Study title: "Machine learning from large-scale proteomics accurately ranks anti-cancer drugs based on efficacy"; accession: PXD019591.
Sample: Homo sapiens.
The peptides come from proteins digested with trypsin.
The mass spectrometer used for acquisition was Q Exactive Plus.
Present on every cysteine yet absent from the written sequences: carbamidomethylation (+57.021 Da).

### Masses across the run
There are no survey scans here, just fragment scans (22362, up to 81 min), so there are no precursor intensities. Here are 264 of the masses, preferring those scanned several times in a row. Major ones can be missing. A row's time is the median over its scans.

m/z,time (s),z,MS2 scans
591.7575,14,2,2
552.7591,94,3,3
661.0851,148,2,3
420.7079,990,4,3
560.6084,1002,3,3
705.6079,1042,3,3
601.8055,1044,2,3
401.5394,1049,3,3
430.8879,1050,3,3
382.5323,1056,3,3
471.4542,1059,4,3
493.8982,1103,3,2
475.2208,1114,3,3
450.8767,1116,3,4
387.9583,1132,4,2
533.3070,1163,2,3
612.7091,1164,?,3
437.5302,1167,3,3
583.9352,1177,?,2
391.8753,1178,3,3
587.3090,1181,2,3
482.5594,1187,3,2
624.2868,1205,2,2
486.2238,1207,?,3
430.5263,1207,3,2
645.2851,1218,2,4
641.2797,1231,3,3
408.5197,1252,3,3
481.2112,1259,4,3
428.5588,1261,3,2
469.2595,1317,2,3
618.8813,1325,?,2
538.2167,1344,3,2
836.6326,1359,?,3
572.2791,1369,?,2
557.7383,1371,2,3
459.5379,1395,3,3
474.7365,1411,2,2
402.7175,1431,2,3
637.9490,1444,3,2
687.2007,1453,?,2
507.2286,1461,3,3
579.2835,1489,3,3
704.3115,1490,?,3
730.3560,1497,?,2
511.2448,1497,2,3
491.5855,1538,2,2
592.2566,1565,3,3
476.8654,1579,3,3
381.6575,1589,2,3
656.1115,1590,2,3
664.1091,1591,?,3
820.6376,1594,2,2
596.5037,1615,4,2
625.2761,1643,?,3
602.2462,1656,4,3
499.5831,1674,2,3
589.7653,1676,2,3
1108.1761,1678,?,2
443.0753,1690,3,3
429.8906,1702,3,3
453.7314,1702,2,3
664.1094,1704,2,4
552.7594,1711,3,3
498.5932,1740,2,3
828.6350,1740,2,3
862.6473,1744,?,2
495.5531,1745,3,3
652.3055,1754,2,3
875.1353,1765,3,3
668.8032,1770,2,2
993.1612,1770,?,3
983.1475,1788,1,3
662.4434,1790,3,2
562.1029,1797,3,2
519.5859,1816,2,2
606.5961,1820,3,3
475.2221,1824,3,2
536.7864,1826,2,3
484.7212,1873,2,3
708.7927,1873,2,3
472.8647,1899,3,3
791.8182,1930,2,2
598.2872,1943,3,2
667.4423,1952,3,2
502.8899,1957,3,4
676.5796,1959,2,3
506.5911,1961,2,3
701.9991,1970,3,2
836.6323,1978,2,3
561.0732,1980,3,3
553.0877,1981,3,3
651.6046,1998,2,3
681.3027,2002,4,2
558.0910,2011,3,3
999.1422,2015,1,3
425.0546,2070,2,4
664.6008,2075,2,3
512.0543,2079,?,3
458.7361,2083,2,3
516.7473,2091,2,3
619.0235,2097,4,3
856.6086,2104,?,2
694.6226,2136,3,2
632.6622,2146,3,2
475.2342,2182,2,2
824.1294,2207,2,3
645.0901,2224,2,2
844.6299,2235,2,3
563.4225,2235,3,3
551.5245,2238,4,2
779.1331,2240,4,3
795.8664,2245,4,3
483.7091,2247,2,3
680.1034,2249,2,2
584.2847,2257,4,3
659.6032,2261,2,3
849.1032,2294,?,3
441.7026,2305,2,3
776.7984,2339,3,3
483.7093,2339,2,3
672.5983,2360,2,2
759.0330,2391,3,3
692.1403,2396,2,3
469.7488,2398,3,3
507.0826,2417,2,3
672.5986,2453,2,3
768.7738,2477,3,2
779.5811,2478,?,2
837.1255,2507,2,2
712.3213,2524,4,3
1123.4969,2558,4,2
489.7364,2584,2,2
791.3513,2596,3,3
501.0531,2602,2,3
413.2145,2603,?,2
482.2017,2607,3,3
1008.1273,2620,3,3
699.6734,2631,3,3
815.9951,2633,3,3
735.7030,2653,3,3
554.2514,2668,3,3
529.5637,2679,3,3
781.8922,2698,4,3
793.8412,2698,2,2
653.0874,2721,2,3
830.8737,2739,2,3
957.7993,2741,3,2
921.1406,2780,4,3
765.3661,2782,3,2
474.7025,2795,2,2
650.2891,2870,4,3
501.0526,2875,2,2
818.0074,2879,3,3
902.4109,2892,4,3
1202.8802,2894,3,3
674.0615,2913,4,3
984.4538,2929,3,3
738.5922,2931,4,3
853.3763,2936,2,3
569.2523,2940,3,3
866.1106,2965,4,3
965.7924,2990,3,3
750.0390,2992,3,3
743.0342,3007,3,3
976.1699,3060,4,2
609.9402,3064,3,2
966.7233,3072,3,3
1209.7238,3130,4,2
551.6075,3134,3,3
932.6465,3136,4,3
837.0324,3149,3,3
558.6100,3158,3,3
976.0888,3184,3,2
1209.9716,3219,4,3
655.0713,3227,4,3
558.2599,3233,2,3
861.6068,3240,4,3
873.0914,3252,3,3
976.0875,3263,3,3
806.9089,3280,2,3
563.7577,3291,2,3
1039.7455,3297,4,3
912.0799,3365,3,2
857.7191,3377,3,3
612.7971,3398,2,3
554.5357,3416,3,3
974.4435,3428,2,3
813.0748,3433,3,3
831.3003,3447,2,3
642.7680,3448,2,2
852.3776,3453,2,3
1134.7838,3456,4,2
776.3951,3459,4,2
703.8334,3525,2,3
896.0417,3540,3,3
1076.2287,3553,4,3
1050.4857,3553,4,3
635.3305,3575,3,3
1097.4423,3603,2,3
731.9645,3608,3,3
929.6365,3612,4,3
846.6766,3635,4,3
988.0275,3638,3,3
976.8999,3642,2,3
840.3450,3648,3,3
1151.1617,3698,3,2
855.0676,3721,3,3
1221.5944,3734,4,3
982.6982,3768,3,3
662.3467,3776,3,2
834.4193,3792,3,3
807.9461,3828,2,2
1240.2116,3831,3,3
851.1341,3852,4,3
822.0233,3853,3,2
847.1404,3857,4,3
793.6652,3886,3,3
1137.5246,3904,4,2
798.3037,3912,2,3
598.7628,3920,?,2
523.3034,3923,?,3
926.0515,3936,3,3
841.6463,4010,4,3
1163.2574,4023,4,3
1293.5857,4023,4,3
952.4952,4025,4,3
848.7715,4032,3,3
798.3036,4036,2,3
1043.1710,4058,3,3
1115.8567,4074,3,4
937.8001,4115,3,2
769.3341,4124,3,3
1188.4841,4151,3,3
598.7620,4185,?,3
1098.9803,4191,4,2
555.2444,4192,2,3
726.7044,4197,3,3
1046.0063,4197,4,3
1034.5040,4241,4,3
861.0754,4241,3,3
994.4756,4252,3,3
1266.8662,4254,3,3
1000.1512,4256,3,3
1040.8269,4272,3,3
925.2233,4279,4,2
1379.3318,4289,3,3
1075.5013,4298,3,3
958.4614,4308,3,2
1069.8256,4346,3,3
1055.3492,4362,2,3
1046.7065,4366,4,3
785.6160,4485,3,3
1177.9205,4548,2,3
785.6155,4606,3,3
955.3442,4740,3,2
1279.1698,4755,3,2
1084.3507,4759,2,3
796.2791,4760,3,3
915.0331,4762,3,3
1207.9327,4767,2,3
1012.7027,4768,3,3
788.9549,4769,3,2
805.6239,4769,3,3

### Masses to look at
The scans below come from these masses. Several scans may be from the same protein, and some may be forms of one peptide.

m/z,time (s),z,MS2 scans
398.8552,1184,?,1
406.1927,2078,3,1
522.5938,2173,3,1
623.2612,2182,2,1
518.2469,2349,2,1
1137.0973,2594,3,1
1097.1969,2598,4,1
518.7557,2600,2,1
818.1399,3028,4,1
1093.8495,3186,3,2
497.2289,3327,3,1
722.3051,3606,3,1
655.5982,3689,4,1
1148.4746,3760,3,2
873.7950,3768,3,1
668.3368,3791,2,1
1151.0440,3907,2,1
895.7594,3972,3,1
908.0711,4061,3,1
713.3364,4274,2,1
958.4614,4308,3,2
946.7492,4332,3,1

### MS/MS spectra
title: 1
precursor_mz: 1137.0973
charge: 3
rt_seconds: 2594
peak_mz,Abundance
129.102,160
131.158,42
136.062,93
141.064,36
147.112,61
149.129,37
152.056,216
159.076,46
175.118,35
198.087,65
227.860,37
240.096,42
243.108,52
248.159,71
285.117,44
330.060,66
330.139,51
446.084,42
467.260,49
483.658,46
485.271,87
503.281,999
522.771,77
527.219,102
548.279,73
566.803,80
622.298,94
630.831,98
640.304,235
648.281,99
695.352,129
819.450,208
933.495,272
Ions assigned:
y1-H2O 129.102
b2-H2O 141.064
y1 147.112
b2 159.076
b3-H2O 198.087
int QN 243.108
y2 248.159
b4-H3PO4 285.117
int QNS 330.139
y9++ 467.260
y5-H2O 485.271
y5 503.281
y10-NH3++ 522.771
b7-H3PO4 527.219
y11++ 566.803
y13++ 630.831
b8-H3PO4 640.304
y14++ 695.352
y8 819.450
y9 933.495
Sequence: GTGS[Phospho]GGQLQDLDCSS[Phospho]S[Phospho]DDEGAAQNSTKPSATK
P(correct): 20%
Could also be: GTGS[Phospho]GGQLQDLDCS[Phospho]SS[Phospho]DDEGAAQNSTKPSATK (20%); GTGS[Phospho]GGQLQDLDCS[Phospho]S[Phospho]SDDEGAAQNSTKPSATK (20%); GTGSGGQLQDLDCS[Phospho]S[Phospho]S[Phospho]DDEGAAQNSTKPSATK (10%)
Source protein: Signal recognition particle receptor subunit alpha (SRPRA, P08240), if the peptide is right

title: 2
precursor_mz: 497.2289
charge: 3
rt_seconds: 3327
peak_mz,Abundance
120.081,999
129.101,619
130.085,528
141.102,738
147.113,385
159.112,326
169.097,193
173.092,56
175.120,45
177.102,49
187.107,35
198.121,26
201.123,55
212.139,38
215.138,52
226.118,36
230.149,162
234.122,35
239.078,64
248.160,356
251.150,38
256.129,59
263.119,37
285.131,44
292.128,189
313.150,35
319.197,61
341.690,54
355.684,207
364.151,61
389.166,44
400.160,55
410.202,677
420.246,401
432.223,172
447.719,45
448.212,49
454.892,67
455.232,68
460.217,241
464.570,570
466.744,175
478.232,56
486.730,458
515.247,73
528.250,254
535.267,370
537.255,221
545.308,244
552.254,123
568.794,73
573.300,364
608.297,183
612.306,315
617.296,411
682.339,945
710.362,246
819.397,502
Ions assigned:
imm F 120.081
y1-H2O 129.101
y1-NH3 130.085
y1 147.113
int VS-CO 159.112
b2-H3PO4 169.097
int TA 173.092
int VS 187.107
y2-H2O 230.149
a2 239.078
y2 248.160
int LH 251.150
b3-H3PO4 256.129
int SGF 292.128
b4-H3PO4 313.150
y3 319.197
b7-H3PO4++ 355.684
int FDT 364.151
int DTAT 389.166
int HFD 400.160
y7++ 410.202
y4 420.246
b5-H3PO4 460.217
prec-H3PO4+++ 464.570
y8++ 466.744
b9-H3PO4++ 486.730
y5 535.267
b10-H3PO4++ 537.255
y10++ 568.794
b6-H3PO4 573.300
y11++ 612.306
y6 682.339
b7-H3PO4 710.362
y7 819.397
Sequence: S[Phospho]VSGFLHFDTATK
P(correct): 99%
Source protein: Nuclear pore complex protein Nup205 (NUP205, Q92621)

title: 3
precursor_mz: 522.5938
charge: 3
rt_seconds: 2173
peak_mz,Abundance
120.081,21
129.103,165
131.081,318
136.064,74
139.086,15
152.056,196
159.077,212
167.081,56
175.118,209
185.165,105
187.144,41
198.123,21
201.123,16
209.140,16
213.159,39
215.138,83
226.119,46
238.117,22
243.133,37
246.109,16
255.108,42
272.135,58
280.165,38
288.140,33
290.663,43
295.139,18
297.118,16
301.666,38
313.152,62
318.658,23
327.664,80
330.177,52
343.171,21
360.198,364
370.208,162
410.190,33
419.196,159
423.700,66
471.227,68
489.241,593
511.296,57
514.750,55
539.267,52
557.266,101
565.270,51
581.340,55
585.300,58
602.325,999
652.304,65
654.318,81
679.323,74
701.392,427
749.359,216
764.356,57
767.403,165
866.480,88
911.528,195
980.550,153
Ions assigned:
a2 131.081
b2 159.077
y1 175.118
int LV-CO 185.165
int LV 213.159
int LE-CO 215.138
int LE 243.133
b3 246.109
y2-NH3 272.135
y5++ 301.666
b7-H3PO4++ 327.664
int SNK 330.177
y3-NH3 343.171
y3 360.198
y4-H2O 471.227
y4 489.241
b10++ 539.267
b6-H3PO4 557.266
y5-NH3 585.300
y5 602.325
b7-H3PO4 654.318
y6 701.392
b8-H3PO4 767.403
y8 911.528
y9-H3PO4 980.550
Sequence: SASNKS[Phospho]PLVLEANR
P(correct): 95%
Source protein: Ubiquitin carboxyl-terminal hydrolase BAP1 (BAP1, Q92560)

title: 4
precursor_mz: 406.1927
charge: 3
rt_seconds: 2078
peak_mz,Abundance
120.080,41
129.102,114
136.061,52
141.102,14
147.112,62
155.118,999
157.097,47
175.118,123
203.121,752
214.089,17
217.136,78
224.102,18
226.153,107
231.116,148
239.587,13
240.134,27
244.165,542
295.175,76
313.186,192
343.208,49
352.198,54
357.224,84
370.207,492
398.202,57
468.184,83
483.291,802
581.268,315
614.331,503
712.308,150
Ions assigned:
y1-H2O 129.102
y1 147.112
b3++ 157.097
b2 226.153
b3-H2O 295.175
b3 313.186
b4-H2O 352.198
b4 370.207
b5 483.291
Sequence: KPSGLQYES[Phospho]K
P(correct): 70%
Could also be: KPSGLQY[Phospho]ESK (25%)
Source protein: BRD4-interacting chromatin-remodeling complex-associated protein (BICRA, Q9NZM4)

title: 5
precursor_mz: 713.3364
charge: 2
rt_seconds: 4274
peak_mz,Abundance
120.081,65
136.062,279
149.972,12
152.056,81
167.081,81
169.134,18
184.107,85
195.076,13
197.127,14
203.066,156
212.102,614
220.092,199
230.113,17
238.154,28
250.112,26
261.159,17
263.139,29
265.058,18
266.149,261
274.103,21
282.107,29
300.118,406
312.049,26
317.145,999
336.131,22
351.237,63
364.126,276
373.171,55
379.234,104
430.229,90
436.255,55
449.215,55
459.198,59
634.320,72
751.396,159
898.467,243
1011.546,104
Ions assigned:
imm F 120.081
b2-H3PO4 167.081
int PV-CO 169.134
int PN-CO 184.107
int PV 197.127
y2-NH3 203.066
int PN 212.102
y2 220.092
int FL 261.159
b2 265.058
b3-H3PO4 266.149
int GSE 274.103
y3-NH3 300.118
y3 317.145
a3 336.131
b3 364.126
int GSEV 373.171
b4-H3PO4 379.234
y4 430.229
b5-H3PO4 436.255
b4-H2O 459.198
b8-H3PO4 751.396
b9-H3PO4 898.467
b10-H3PO4 1011.546
Sequence: S[Phospho]PVIGSEVFLPNS
P(correct): 99%
Source protein: Protein PML (PML, P29590)

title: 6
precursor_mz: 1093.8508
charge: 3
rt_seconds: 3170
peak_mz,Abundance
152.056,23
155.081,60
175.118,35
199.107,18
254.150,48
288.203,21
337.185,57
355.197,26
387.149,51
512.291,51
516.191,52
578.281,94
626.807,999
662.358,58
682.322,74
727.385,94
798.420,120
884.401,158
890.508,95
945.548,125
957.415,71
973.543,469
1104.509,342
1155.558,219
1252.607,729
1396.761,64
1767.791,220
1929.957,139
Ions assigned:
int PG 155.081
y1 175.118
int PT 199.107
int PGV 254.150
y2 288.203
int PGVT 355.197
int PSSD 387.149
y4 512.291
int PSSDE 516.191
y10++ 578.281
y11++ 626.807
b6-H3PO4 662.358
y12-H2O++ 682.322
y6 727.385
y7 798.420
y16++ 884.401
b9-H3PO4 973.543
y10 1155.558
y11 1252.607
y16 1767.791
b19-H3PO4 1929.957
Sequence: T[Phospho]PPRDLPTIPGVTSPSSDEPPMEASQSHLR
P(correct): 45%
Could also be: TPPRDLPTIPGVTS[Phospho]PSSDEPPMEASQSHLR (25%); TPPRDLPT[Phospho]IPGVTSPSSDEPPMEASQSHLR (15%)
Source protein: Eukaryotic translation initiation factor 4E-binding protein 1 (EIF4EBP1, Q13541)

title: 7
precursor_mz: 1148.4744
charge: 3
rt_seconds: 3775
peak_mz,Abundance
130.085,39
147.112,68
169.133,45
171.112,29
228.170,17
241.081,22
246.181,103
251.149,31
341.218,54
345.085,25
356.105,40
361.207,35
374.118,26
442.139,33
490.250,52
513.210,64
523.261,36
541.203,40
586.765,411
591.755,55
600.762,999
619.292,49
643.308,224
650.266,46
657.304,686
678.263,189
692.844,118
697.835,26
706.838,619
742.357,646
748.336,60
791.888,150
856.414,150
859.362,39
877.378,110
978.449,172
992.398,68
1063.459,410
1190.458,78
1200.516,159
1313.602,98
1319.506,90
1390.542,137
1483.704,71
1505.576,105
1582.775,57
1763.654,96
Ions assigned: nothing assigned
Sequence: no peptide assigned

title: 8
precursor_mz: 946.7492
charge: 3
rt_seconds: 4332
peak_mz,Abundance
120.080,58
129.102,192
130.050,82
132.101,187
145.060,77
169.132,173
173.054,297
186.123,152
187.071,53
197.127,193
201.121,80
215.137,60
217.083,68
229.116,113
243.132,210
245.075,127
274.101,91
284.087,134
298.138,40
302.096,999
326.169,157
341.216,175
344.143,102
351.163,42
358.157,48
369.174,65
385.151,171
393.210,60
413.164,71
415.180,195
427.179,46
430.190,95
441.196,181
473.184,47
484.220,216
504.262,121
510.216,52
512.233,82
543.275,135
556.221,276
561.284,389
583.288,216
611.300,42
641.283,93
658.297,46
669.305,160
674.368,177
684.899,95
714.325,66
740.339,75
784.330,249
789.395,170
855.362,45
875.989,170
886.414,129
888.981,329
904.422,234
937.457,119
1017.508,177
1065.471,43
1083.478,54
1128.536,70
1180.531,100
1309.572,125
Ions assigned:
y1 132.101
a2 145.060
int PV-CO 169.132
b2 173.054
int GK 186.123
int GE 187.071
int PV 197.127
int VE-CO 201.121
int ED-CO 217.083
int VE 229.116
y2-H2O 243.132
int ED 245.075
a3 274.101
b3-H2O 284.087
b3 302.096
int PVE 326.169
int VED 344.143
y3-H2O 358.157
b4 415.180
int GKDE 430.190
int PVED 441.196
int EDDI 473.184
y4 504.262
b5 512.233
y5-H2O 543.275
int PVEDD 556.221
y5 561.284
b6 611.300
int PVEDDI 669.305
y6 674.368
b7 740.339
y7 789.395
b8 855.362
y8-H2O 886.414
y8 904.422
y9 1017.508
b10-H2O 1065.471
b10 1083.478
y10-H2O 1128.536
Sequence: DGELPVEDDIDLS[Phospho]DVELDDLGKDEL
P(correct): 99%
Source protein: Protein disulfide-isomerase A6 (PDIA6, Q15084)

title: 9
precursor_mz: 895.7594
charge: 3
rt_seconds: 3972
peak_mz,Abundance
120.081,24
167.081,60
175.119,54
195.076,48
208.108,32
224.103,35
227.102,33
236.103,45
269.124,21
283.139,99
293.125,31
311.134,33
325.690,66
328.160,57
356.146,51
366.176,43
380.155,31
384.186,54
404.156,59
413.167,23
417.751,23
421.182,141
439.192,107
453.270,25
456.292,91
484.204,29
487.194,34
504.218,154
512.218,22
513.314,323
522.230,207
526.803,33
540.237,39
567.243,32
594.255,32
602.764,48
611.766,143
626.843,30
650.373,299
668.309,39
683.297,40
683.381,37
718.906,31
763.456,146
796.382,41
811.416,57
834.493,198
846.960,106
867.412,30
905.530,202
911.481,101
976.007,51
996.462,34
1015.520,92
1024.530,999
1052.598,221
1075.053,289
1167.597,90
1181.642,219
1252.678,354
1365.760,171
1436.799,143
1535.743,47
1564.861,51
Ions assigned:
imm F 120.081
y1 175.119
int PE 227.102
int PGQ 283.139
b4-H3PO4 311.134
y6++ 325.690
int GAQA 328.160
int PEE 356.146
int PGQT 384.186
int PEEG 413.167
y8++ 417.751
b5-H3PO4 439.192
y9++ 453.270
y4 456.292
int PEEGA 484.204
y5 513.314
y10++ 526.803
b6-H3PO4 540.237
y12++ 626.843
y6 650.373
y13++ 683.381
y14++ 718.906
y7 763.456
y8 834.493
y17++ 846.960
y9 905.530
y18++ 911.481
y19++ 976.007
y20-H2O++ 1015.520
y20++ 1024.530
y10 1052.598
y21++ 1075.053
y23++ 1167.597
y11 1181.642
y12 1252.678
y13 1365.760
y14 1436.799
y15 1564.861
Sequence: SS[Phospho]PGQTPEEGAQALAEFAALHGPALR
P(correct): 90%
Could also be: S[Phospho]SPGQTPEEGAQALAEFAALHGPALR (10%)
Source protein: Tubulin--tyrosine ligase-like protein 12 (TTLL12, Q14166)

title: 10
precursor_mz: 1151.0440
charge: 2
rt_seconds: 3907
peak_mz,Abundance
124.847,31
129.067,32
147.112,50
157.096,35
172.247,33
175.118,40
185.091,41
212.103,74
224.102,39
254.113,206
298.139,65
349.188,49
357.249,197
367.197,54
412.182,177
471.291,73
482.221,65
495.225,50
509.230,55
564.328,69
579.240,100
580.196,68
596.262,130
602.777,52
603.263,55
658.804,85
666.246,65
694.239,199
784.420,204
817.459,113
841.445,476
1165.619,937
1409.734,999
Ions assigned:
y1 147.112
a2 157.096
b2 185.091
int NP 212.103
b3-H3PO4 254.113
y3 357.249
b4-H3PO4 367.197
y4 471.291
b5-H3PO4 482.221
b5 580.196
b6-H3PO4 596.262
a6 666.246
b6 694.239
y7 784.420
y8 841.445
y11 1165.619
y13 1409.734
Sequence: SPS[Phospho]LDNPTPFPNLGPSENPLK
P(correct): 80%
Could also be: S[Phospho]PSLDNPTPFPNLGPSENPLK (15%)
Source protein: Interferon regulatory factor 3 (IRF3, Q14653)

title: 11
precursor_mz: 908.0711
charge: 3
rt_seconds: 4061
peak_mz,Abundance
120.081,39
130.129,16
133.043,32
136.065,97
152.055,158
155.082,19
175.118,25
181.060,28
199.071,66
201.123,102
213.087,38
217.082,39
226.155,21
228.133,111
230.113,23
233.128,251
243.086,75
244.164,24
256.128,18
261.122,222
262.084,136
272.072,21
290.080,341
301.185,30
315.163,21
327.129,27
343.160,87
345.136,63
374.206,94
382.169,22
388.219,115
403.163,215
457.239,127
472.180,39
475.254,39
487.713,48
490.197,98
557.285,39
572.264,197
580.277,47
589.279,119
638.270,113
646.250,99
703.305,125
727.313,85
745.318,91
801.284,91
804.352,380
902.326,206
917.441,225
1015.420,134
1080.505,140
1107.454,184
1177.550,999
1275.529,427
Ions assigned:
a1 133.043
int GP 155.082
int TD-H2O 199.071
int LS 201.123
int TD 217.082
y2-H2O 226.155
int VQ 228.133
int QT 230.113
int PY-CO 233.128
y2 244.164
int PY 261.122
a2 262.084
b2-H2O 272.072
b2 290.080
y3 301.185
int SVQ 315.163
int QTD-H2O 327.129
int DIN 343.160
int QTD 345.136
int LPY 374.206
y4 388.219
b3 403.163
y5-H3PO4 457.239
b4-H2O 472.180
int PYLT 475.254
b4 490.197
y6-H3PO4 572.264
y11-H3PO4++ 589.279
y11++ 638.270
b6-H2O 646.250
y7-H3PO4 703.305
b7-H2O 745.318
y7 801.284
y8-H3PO4 804.352
y8 902.326
y9-H3PO4 917.441
y9 1015.420
y10-H3PO4 1080.505
b10 1107.454
y11-H3PO4 1177.550
y11 1275.529
Sequence: CELSSSVQTDINLPYLTMDS[Phospho]SGPK
P(correct): 95%
Source protein: Stress-70 protein, mitochondrial (HSPA9, P38646)

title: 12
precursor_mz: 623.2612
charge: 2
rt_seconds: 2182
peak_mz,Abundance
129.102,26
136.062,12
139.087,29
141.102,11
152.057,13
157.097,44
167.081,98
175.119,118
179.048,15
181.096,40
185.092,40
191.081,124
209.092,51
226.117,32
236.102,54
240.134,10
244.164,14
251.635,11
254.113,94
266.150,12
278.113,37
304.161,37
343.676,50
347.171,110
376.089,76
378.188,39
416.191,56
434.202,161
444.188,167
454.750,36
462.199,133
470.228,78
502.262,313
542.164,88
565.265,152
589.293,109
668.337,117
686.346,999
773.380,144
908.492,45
Ions assigned:
int PS-CO 157.097
int PS-H2O 167.081
y1 175.119
a2 181.096
int PS 185.092
b2-H2O 191.081
b2 209.092
b3-H3PO4 278.113
y2 304.161
y6++ 343.676
b3 376.089
y7-H2O++ 378.188
b5-H3PO4 462.199
y9-H3PO4++ 470.228
y4 502.262
b5-H2O 542.164
y5 589.293
y6-H2O 668.337
y6 686.346
y7 773.380
Sequence: [Gln->pyro-Glu]-QPS[Phospho]PSPSPTER
P(correct): 98%
Source protein: Protein PML (PML, P29590)

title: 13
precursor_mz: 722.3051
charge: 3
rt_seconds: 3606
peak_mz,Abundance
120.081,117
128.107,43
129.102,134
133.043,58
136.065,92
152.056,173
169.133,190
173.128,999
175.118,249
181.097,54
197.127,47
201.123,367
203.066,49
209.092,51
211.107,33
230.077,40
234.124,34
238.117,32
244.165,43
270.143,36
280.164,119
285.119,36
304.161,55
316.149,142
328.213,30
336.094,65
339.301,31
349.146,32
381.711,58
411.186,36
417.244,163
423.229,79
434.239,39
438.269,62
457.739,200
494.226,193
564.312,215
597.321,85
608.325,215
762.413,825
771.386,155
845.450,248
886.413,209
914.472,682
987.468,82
Ions assigned:
imm F 120.081
imm C(cam) 133.043
int PV-CO 169.133
a2 173.128
y1 175.118
int PV 197.127
b2 201.123
int DS 203.066
y2 304.161
b3 316.149
int GPT[Phospho] 336.094
y6++ 381.711
y3 417.244
y7-H3PO4++ 423.229
y4 564.312
y6 762.413
y7-H3PO4 845.450
Sequence: TVDSQGPT[Phospho]PVCT[Phospho]PTFLER
P(correct): 70%
Could also be: TVDS[Phospho]QGPTPVCT[Phospho]PTFLER (20%)
Source protein: MKI67 FHA domain-interacting nucleolar phosphoprotein (NIFK, Q9BYG3)

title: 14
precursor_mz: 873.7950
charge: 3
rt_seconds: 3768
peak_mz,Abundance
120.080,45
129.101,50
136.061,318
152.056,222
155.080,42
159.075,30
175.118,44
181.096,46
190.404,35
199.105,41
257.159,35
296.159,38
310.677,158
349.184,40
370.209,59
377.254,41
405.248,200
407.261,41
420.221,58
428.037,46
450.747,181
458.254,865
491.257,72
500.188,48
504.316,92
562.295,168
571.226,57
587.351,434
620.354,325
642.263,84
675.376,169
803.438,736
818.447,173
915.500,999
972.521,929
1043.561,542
Ions assigned:
int GP 155.080
y1 175.118
b2-H3PO4 181.096
int PT 199.105
int PPT 296.159
y6++ 310.677
b4-H3PO4 349.184
int PPPL 405.248
int PPLV 407.261
b5-H3PO4 420.221
y9++ 458.254
b6-H3PO4 491.257
b5-H2O 500.188
int PPPLV 504.316
b7-H3PO4 562.295
b6-H2O 571.226
y6 620.354
b7-H2O 642.263
b8-H3PO4 675.376
b10-H3PO4 803.438
y8 818.447
y9 915.500
y10 972.521
y11 1043.561
Sequence: T[Phospho]PPAAAALGAPPPLVTAAGPPTPPGPPR
P(correct): 90%
Source protein: Fibrosin-1-like protein (FBRSL1, Q9HCM7)

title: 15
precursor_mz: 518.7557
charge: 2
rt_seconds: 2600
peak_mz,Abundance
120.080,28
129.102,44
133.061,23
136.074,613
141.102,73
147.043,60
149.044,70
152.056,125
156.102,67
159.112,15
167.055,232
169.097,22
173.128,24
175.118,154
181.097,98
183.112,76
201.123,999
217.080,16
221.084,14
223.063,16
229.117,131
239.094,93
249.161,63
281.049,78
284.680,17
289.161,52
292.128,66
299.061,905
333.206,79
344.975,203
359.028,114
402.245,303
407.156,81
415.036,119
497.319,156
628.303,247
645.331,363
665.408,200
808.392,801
Ions assigned:
imm Y 136.074
y1 175.118
a2 201.123
b2 229.117
y2 289.161
int YQ 292.128
y3 402.245
int YQD 407.156
y5-NH3 628.303
y5 645.331
y6 808.392
Sequence: DIYQDLNR
P(correct): 98%
Source protein: DNA mismatch repair protein Msh2 (MSH2, P43246)

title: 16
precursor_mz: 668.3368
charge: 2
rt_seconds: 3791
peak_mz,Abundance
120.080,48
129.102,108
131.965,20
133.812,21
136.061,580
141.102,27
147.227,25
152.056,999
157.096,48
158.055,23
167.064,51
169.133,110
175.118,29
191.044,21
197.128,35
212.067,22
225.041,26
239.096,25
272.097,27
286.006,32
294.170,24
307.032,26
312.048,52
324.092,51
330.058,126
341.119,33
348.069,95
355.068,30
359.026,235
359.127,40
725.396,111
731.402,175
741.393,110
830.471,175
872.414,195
Ions assigned:
imm F 120.080
b1 158.055
y1 175.118
b2 272.097
b3-H2O 341.119
b3 359.127
y6 731.402
y7 830.471
Sequence: [Carbamyl]-NNSFVNEIISR
P(correct): 40%
Source protein: DNA mismatch repair protein Msh2 (MSH2, P43246), if the peptide is right

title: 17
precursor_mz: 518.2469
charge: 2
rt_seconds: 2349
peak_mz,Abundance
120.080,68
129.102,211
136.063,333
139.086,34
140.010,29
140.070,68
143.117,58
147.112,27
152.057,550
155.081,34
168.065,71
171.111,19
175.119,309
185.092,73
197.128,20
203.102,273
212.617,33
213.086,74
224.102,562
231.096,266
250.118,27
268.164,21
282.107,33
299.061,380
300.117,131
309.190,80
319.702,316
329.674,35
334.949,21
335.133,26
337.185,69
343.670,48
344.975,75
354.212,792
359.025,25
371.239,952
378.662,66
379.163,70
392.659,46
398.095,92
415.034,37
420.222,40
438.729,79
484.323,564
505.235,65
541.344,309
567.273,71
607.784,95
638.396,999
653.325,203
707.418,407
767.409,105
Ions assigned:
int GI-CO 143.117
int PG 155.081
int GI 171.111
y1 175.119
int PV 197.128
a2 203.102
b2-H2O 213.086
b2 231.096
int PGI 268.164
b3-H3PO4 300.117
y6++ 319.702
y3-NH3 354.212
y3 371.239
b3 398.095
y4 484.323
y5 541.344
b6-H3PO4 567.273
y6 638.396
y7-H3PO4 707.418
Sequence: TES[Phospho]PGIPVR
P(correct): 99%
Source protein: Zinc finger protein 362 (ZNF362, Q5T0B9)

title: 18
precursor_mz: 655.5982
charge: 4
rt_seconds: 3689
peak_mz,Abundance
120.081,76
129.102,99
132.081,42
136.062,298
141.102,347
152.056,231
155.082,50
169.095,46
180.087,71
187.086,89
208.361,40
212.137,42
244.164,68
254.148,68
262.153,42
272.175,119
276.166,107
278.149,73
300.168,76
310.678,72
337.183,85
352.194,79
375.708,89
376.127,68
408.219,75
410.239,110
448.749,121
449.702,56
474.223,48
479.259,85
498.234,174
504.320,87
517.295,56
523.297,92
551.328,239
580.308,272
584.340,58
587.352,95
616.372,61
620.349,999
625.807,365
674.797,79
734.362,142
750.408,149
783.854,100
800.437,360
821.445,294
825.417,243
Ions assigned:
int PA-CO 141.102
int GP 155.082
int PA 169.095
y5++ 262.153
y2 272.175
b3-H2O 278.149
y6++ 310.678
int PPAA 337.183
y3-NH3 352.194
int PPT[Phospho] 376.127
int PPAAA 408.219
int PPAAAA 479.259
y9++ 498.234
y5 523.297
b7 580.308
y6 620.349
b9 750.408
y8-H3PO4 800.437
b10 821.445
Sequence: TPPAAAALGAPPPLVTAAGPPT[Phospho]PPGPPR
P(correct): 90%
Source protein: Fibrosin-1-like protein (FBRSL1, Q9HCM7)

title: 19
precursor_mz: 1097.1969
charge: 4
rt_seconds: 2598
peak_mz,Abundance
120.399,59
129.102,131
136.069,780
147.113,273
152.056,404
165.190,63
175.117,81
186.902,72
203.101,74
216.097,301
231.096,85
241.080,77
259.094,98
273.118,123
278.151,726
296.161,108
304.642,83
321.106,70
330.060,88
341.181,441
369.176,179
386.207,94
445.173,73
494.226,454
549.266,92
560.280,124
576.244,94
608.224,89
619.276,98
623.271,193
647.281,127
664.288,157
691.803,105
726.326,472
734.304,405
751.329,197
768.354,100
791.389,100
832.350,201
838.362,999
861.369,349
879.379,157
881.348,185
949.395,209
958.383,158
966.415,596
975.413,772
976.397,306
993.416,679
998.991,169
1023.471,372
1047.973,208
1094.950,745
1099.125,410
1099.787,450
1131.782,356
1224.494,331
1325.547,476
Ions assigned:
y1-H2O 129.102
y1 147.113
int TE-CO 203.101
b2 216.097
int TE 231.096
int EE-H2O 241.080
int EE 259.094
b3 273.118
y2 278.151
int PPT 296.161
b4-NH3 369.176
b4 386.207
y4 494.226
b5 549.266
y5 623.271
b6 664.288
b7-NH3 734.304
b7 751.329
y7 838.362
b8-H2O 861.369
b8 879.379
y8-NH3 949.395
y8 966.415
b9-H2O 975.413
b9-NH3 976.397
b9 993.416
y29+++ 1131.782
y10 1224.494
y11 1325.547
Sequence: QSGLYDSQNPPTVNNCAQDRES[Phospho]PDGSYTEEQSQESEMK
P(correct): 70%
Could also be: QSGLYDSQNPPTVNNCAQDRESPDGS[Phospho]YTEEQSQESEMK (10%); QSGLYDSQNPPT[Phospho]VNNCAQDRESPDGSYTEEQSQESEMK (5%)
Source protein: Formin-binding protein 1 (FNBP1, Q96RU3)

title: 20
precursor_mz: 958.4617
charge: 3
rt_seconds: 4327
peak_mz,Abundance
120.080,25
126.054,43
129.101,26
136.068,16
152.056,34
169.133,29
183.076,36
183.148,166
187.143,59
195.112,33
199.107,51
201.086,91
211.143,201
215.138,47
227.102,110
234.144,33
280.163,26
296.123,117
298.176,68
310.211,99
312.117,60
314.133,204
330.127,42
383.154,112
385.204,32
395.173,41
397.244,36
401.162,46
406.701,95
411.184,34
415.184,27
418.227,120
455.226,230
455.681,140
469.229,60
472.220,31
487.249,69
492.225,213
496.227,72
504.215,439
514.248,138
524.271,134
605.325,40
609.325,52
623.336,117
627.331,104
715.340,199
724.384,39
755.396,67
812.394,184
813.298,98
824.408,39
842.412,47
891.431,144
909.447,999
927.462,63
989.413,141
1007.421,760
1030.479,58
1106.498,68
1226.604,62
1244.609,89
Ions assigned:
y1-H2O 129.101
b2-H2O 183.076
int PI-CO 183.148
int LT-CO 187.143
int PP 195.112
int TP 199.107
b2 201.086
int PI 211.143
int LT 215.138
int PE 227.102
y2 234.144
int SPI-H2O 280.163
int PES-H2O 296.123
int SPI 298.176
int PIV 310.211
b3-H2O 312.117
int PES 314.133
b3 330.127
b4-H2O 383.154
int AEAL 385.204
int SPIV 397.244
b4 401.162
y8-H3PO4++ 406.701
int PESP 411.184
int TPES 415.184
y4 418.227
y9-H3PO4++ 455.226
y5-H3PO4 487.249
y9++ 504.215
b5 514.248
int PESPI 524.271
b6-H2O 609.325
int PESPIV 623.336
b6 627.331
y7-H3PO4 715.340
b7 755.396
y8-H3PO4 812.394
b8-H2O 824.408
b8 842.412
y9-H3PO4 909.447
y9-H2O 989.413
y9 1007.421
b10 1030.479
y10 1106.498
b12-H2O 1226.604
b12 1244.609
Sequence: EAEALLQSMGLTPESPIVPPPMS[Phospho]PSSK
P(correct): 99%
Source protein: Isoform 2B of Cytoplasmic dynein 1 intermediate chain 2 (DYNC1I2, Q13409-2)

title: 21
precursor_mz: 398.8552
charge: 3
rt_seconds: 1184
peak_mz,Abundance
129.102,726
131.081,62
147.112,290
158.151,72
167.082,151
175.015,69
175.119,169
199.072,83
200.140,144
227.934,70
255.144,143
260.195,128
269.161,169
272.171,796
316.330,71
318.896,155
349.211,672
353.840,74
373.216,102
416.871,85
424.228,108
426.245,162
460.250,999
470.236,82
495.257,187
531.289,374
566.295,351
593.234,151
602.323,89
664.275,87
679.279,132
Ions assigned:
y1 175.119
b2 200.140
y2-NH3 255.144
b3-H3PO4 269.161
y2 272.171
y3 373.216
y4 460.250
b5-H3PO4 495.257
y5 531.289
b6-H3PO4 566.295
b5 593.234
y6 602.323
b6 664.275
Sequence: KAS[Phospho]PEAASTPR
P(correct): 99%
Source protein: Protein PML (PML, P29590)

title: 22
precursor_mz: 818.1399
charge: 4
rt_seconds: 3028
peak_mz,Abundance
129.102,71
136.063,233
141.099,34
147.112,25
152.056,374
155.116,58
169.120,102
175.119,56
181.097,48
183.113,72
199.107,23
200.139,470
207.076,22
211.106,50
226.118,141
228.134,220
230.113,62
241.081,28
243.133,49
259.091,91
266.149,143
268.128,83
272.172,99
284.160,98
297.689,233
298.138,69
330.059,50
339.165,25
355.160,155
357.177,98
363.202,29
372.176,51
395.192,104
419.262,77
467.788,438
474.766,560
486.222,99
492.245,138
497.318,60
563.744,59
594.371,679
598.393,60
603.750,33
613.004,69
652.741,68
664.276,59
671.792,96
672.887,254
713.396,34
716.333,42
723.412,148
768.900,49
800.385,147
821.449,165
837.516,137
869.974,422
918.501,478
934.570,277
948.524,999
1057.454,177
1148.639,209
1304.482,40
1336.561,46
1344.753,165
Ions assigned: nothing assigned
Sequence: unidentified

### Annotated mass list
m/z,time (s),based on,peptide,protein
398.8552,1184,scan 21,KAS[Phospho]PEAASTPR,PML
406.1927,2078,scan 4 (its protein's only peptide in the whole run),KPSGLQYES[Phospho]K (site uncertain),BICRA (rests on one peptide)
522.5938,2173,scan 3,SASNKS[Phospho]PLVLEANR,BAP1
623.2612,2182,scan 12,[Gln->pyro-Glu]-QPS[Phospho]PSPSPTER,PML
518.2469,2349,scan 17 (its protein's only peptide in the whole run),TES[Phospho]PGIPVR,ZNF362 (rests on one peptide)
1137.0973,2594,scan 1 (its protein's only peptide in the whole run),GTGS[Phospho]GGQLQDLDCSS[Phospho]S[Phospho]DDEGAAQNSTKPSATK (only a guess),"SRPRA, if the peptide is right (rests on one peptide)"
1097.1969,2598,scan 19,QSGLYDSQNPPTVNNCAQDRES[Phospho]PDGSYTEEQSQESEMK (site uncertain),FNBP1
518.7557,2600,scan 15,DIYQDLNR,MSH2
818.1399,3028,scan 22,unknown,-
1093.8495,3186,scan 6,T[Phospho]PPRDLPTIPGVTSPSSDEPPMEASQSHLR (site uncertain),EIF4EBP1
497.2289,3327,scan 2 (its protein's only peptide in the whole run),S[Phospho]VSGFLHFDTATK,NUP205 (rests on one peptide)
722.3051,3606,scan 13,TVDSQGPT[Phospho]PVCT[Phospho]PTFLER (site uncertain),NIFK
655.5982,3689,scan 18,TPPAAAALGAPPPLVTAAGPPT[Phospho]PPGPPR,FBRSL1
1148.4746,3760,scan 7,unknown,-
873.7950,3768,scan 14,T[Phospho]PPAAAALGAPPPLVTAAGPPTPPGPPR,FBRSL1
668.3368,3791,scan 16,[Carbamyl]-NNSFVNEIISR (only a guess),"MSH2, if the peptide is right"
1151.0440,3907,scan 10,SPS[Phospho]LDNPTPFPNLGPSENPLK (site uncertain),IRF3
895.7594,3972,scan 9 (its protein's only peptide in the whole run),SS[Phospho]PGQTPEEGAQALAEFAALHGPALR (site uncertain),TTLL12 (rests on one peptide)
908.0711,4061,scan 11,CELSSSVQTDINLPYLTMDS[Phospho]SGPK,HSPA9
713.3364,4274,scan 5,S[Phospho]PVIGSEVFLPNS,PML
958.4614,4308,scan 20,EAEALLQSMGLTPESPIVPPPMS[Phospho]PSSK,DYNC1I2
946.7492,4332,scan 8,DGELPVEDDIDLS[Phospho]DVELDDLGKDEL,PDIA6

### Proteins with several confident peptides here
- Scans 5, 12 and 21: 3 peptides of Protein PML (PML, P29590). These scans cover residues 34-44, 401-411 and 530-542 of its 882 residues.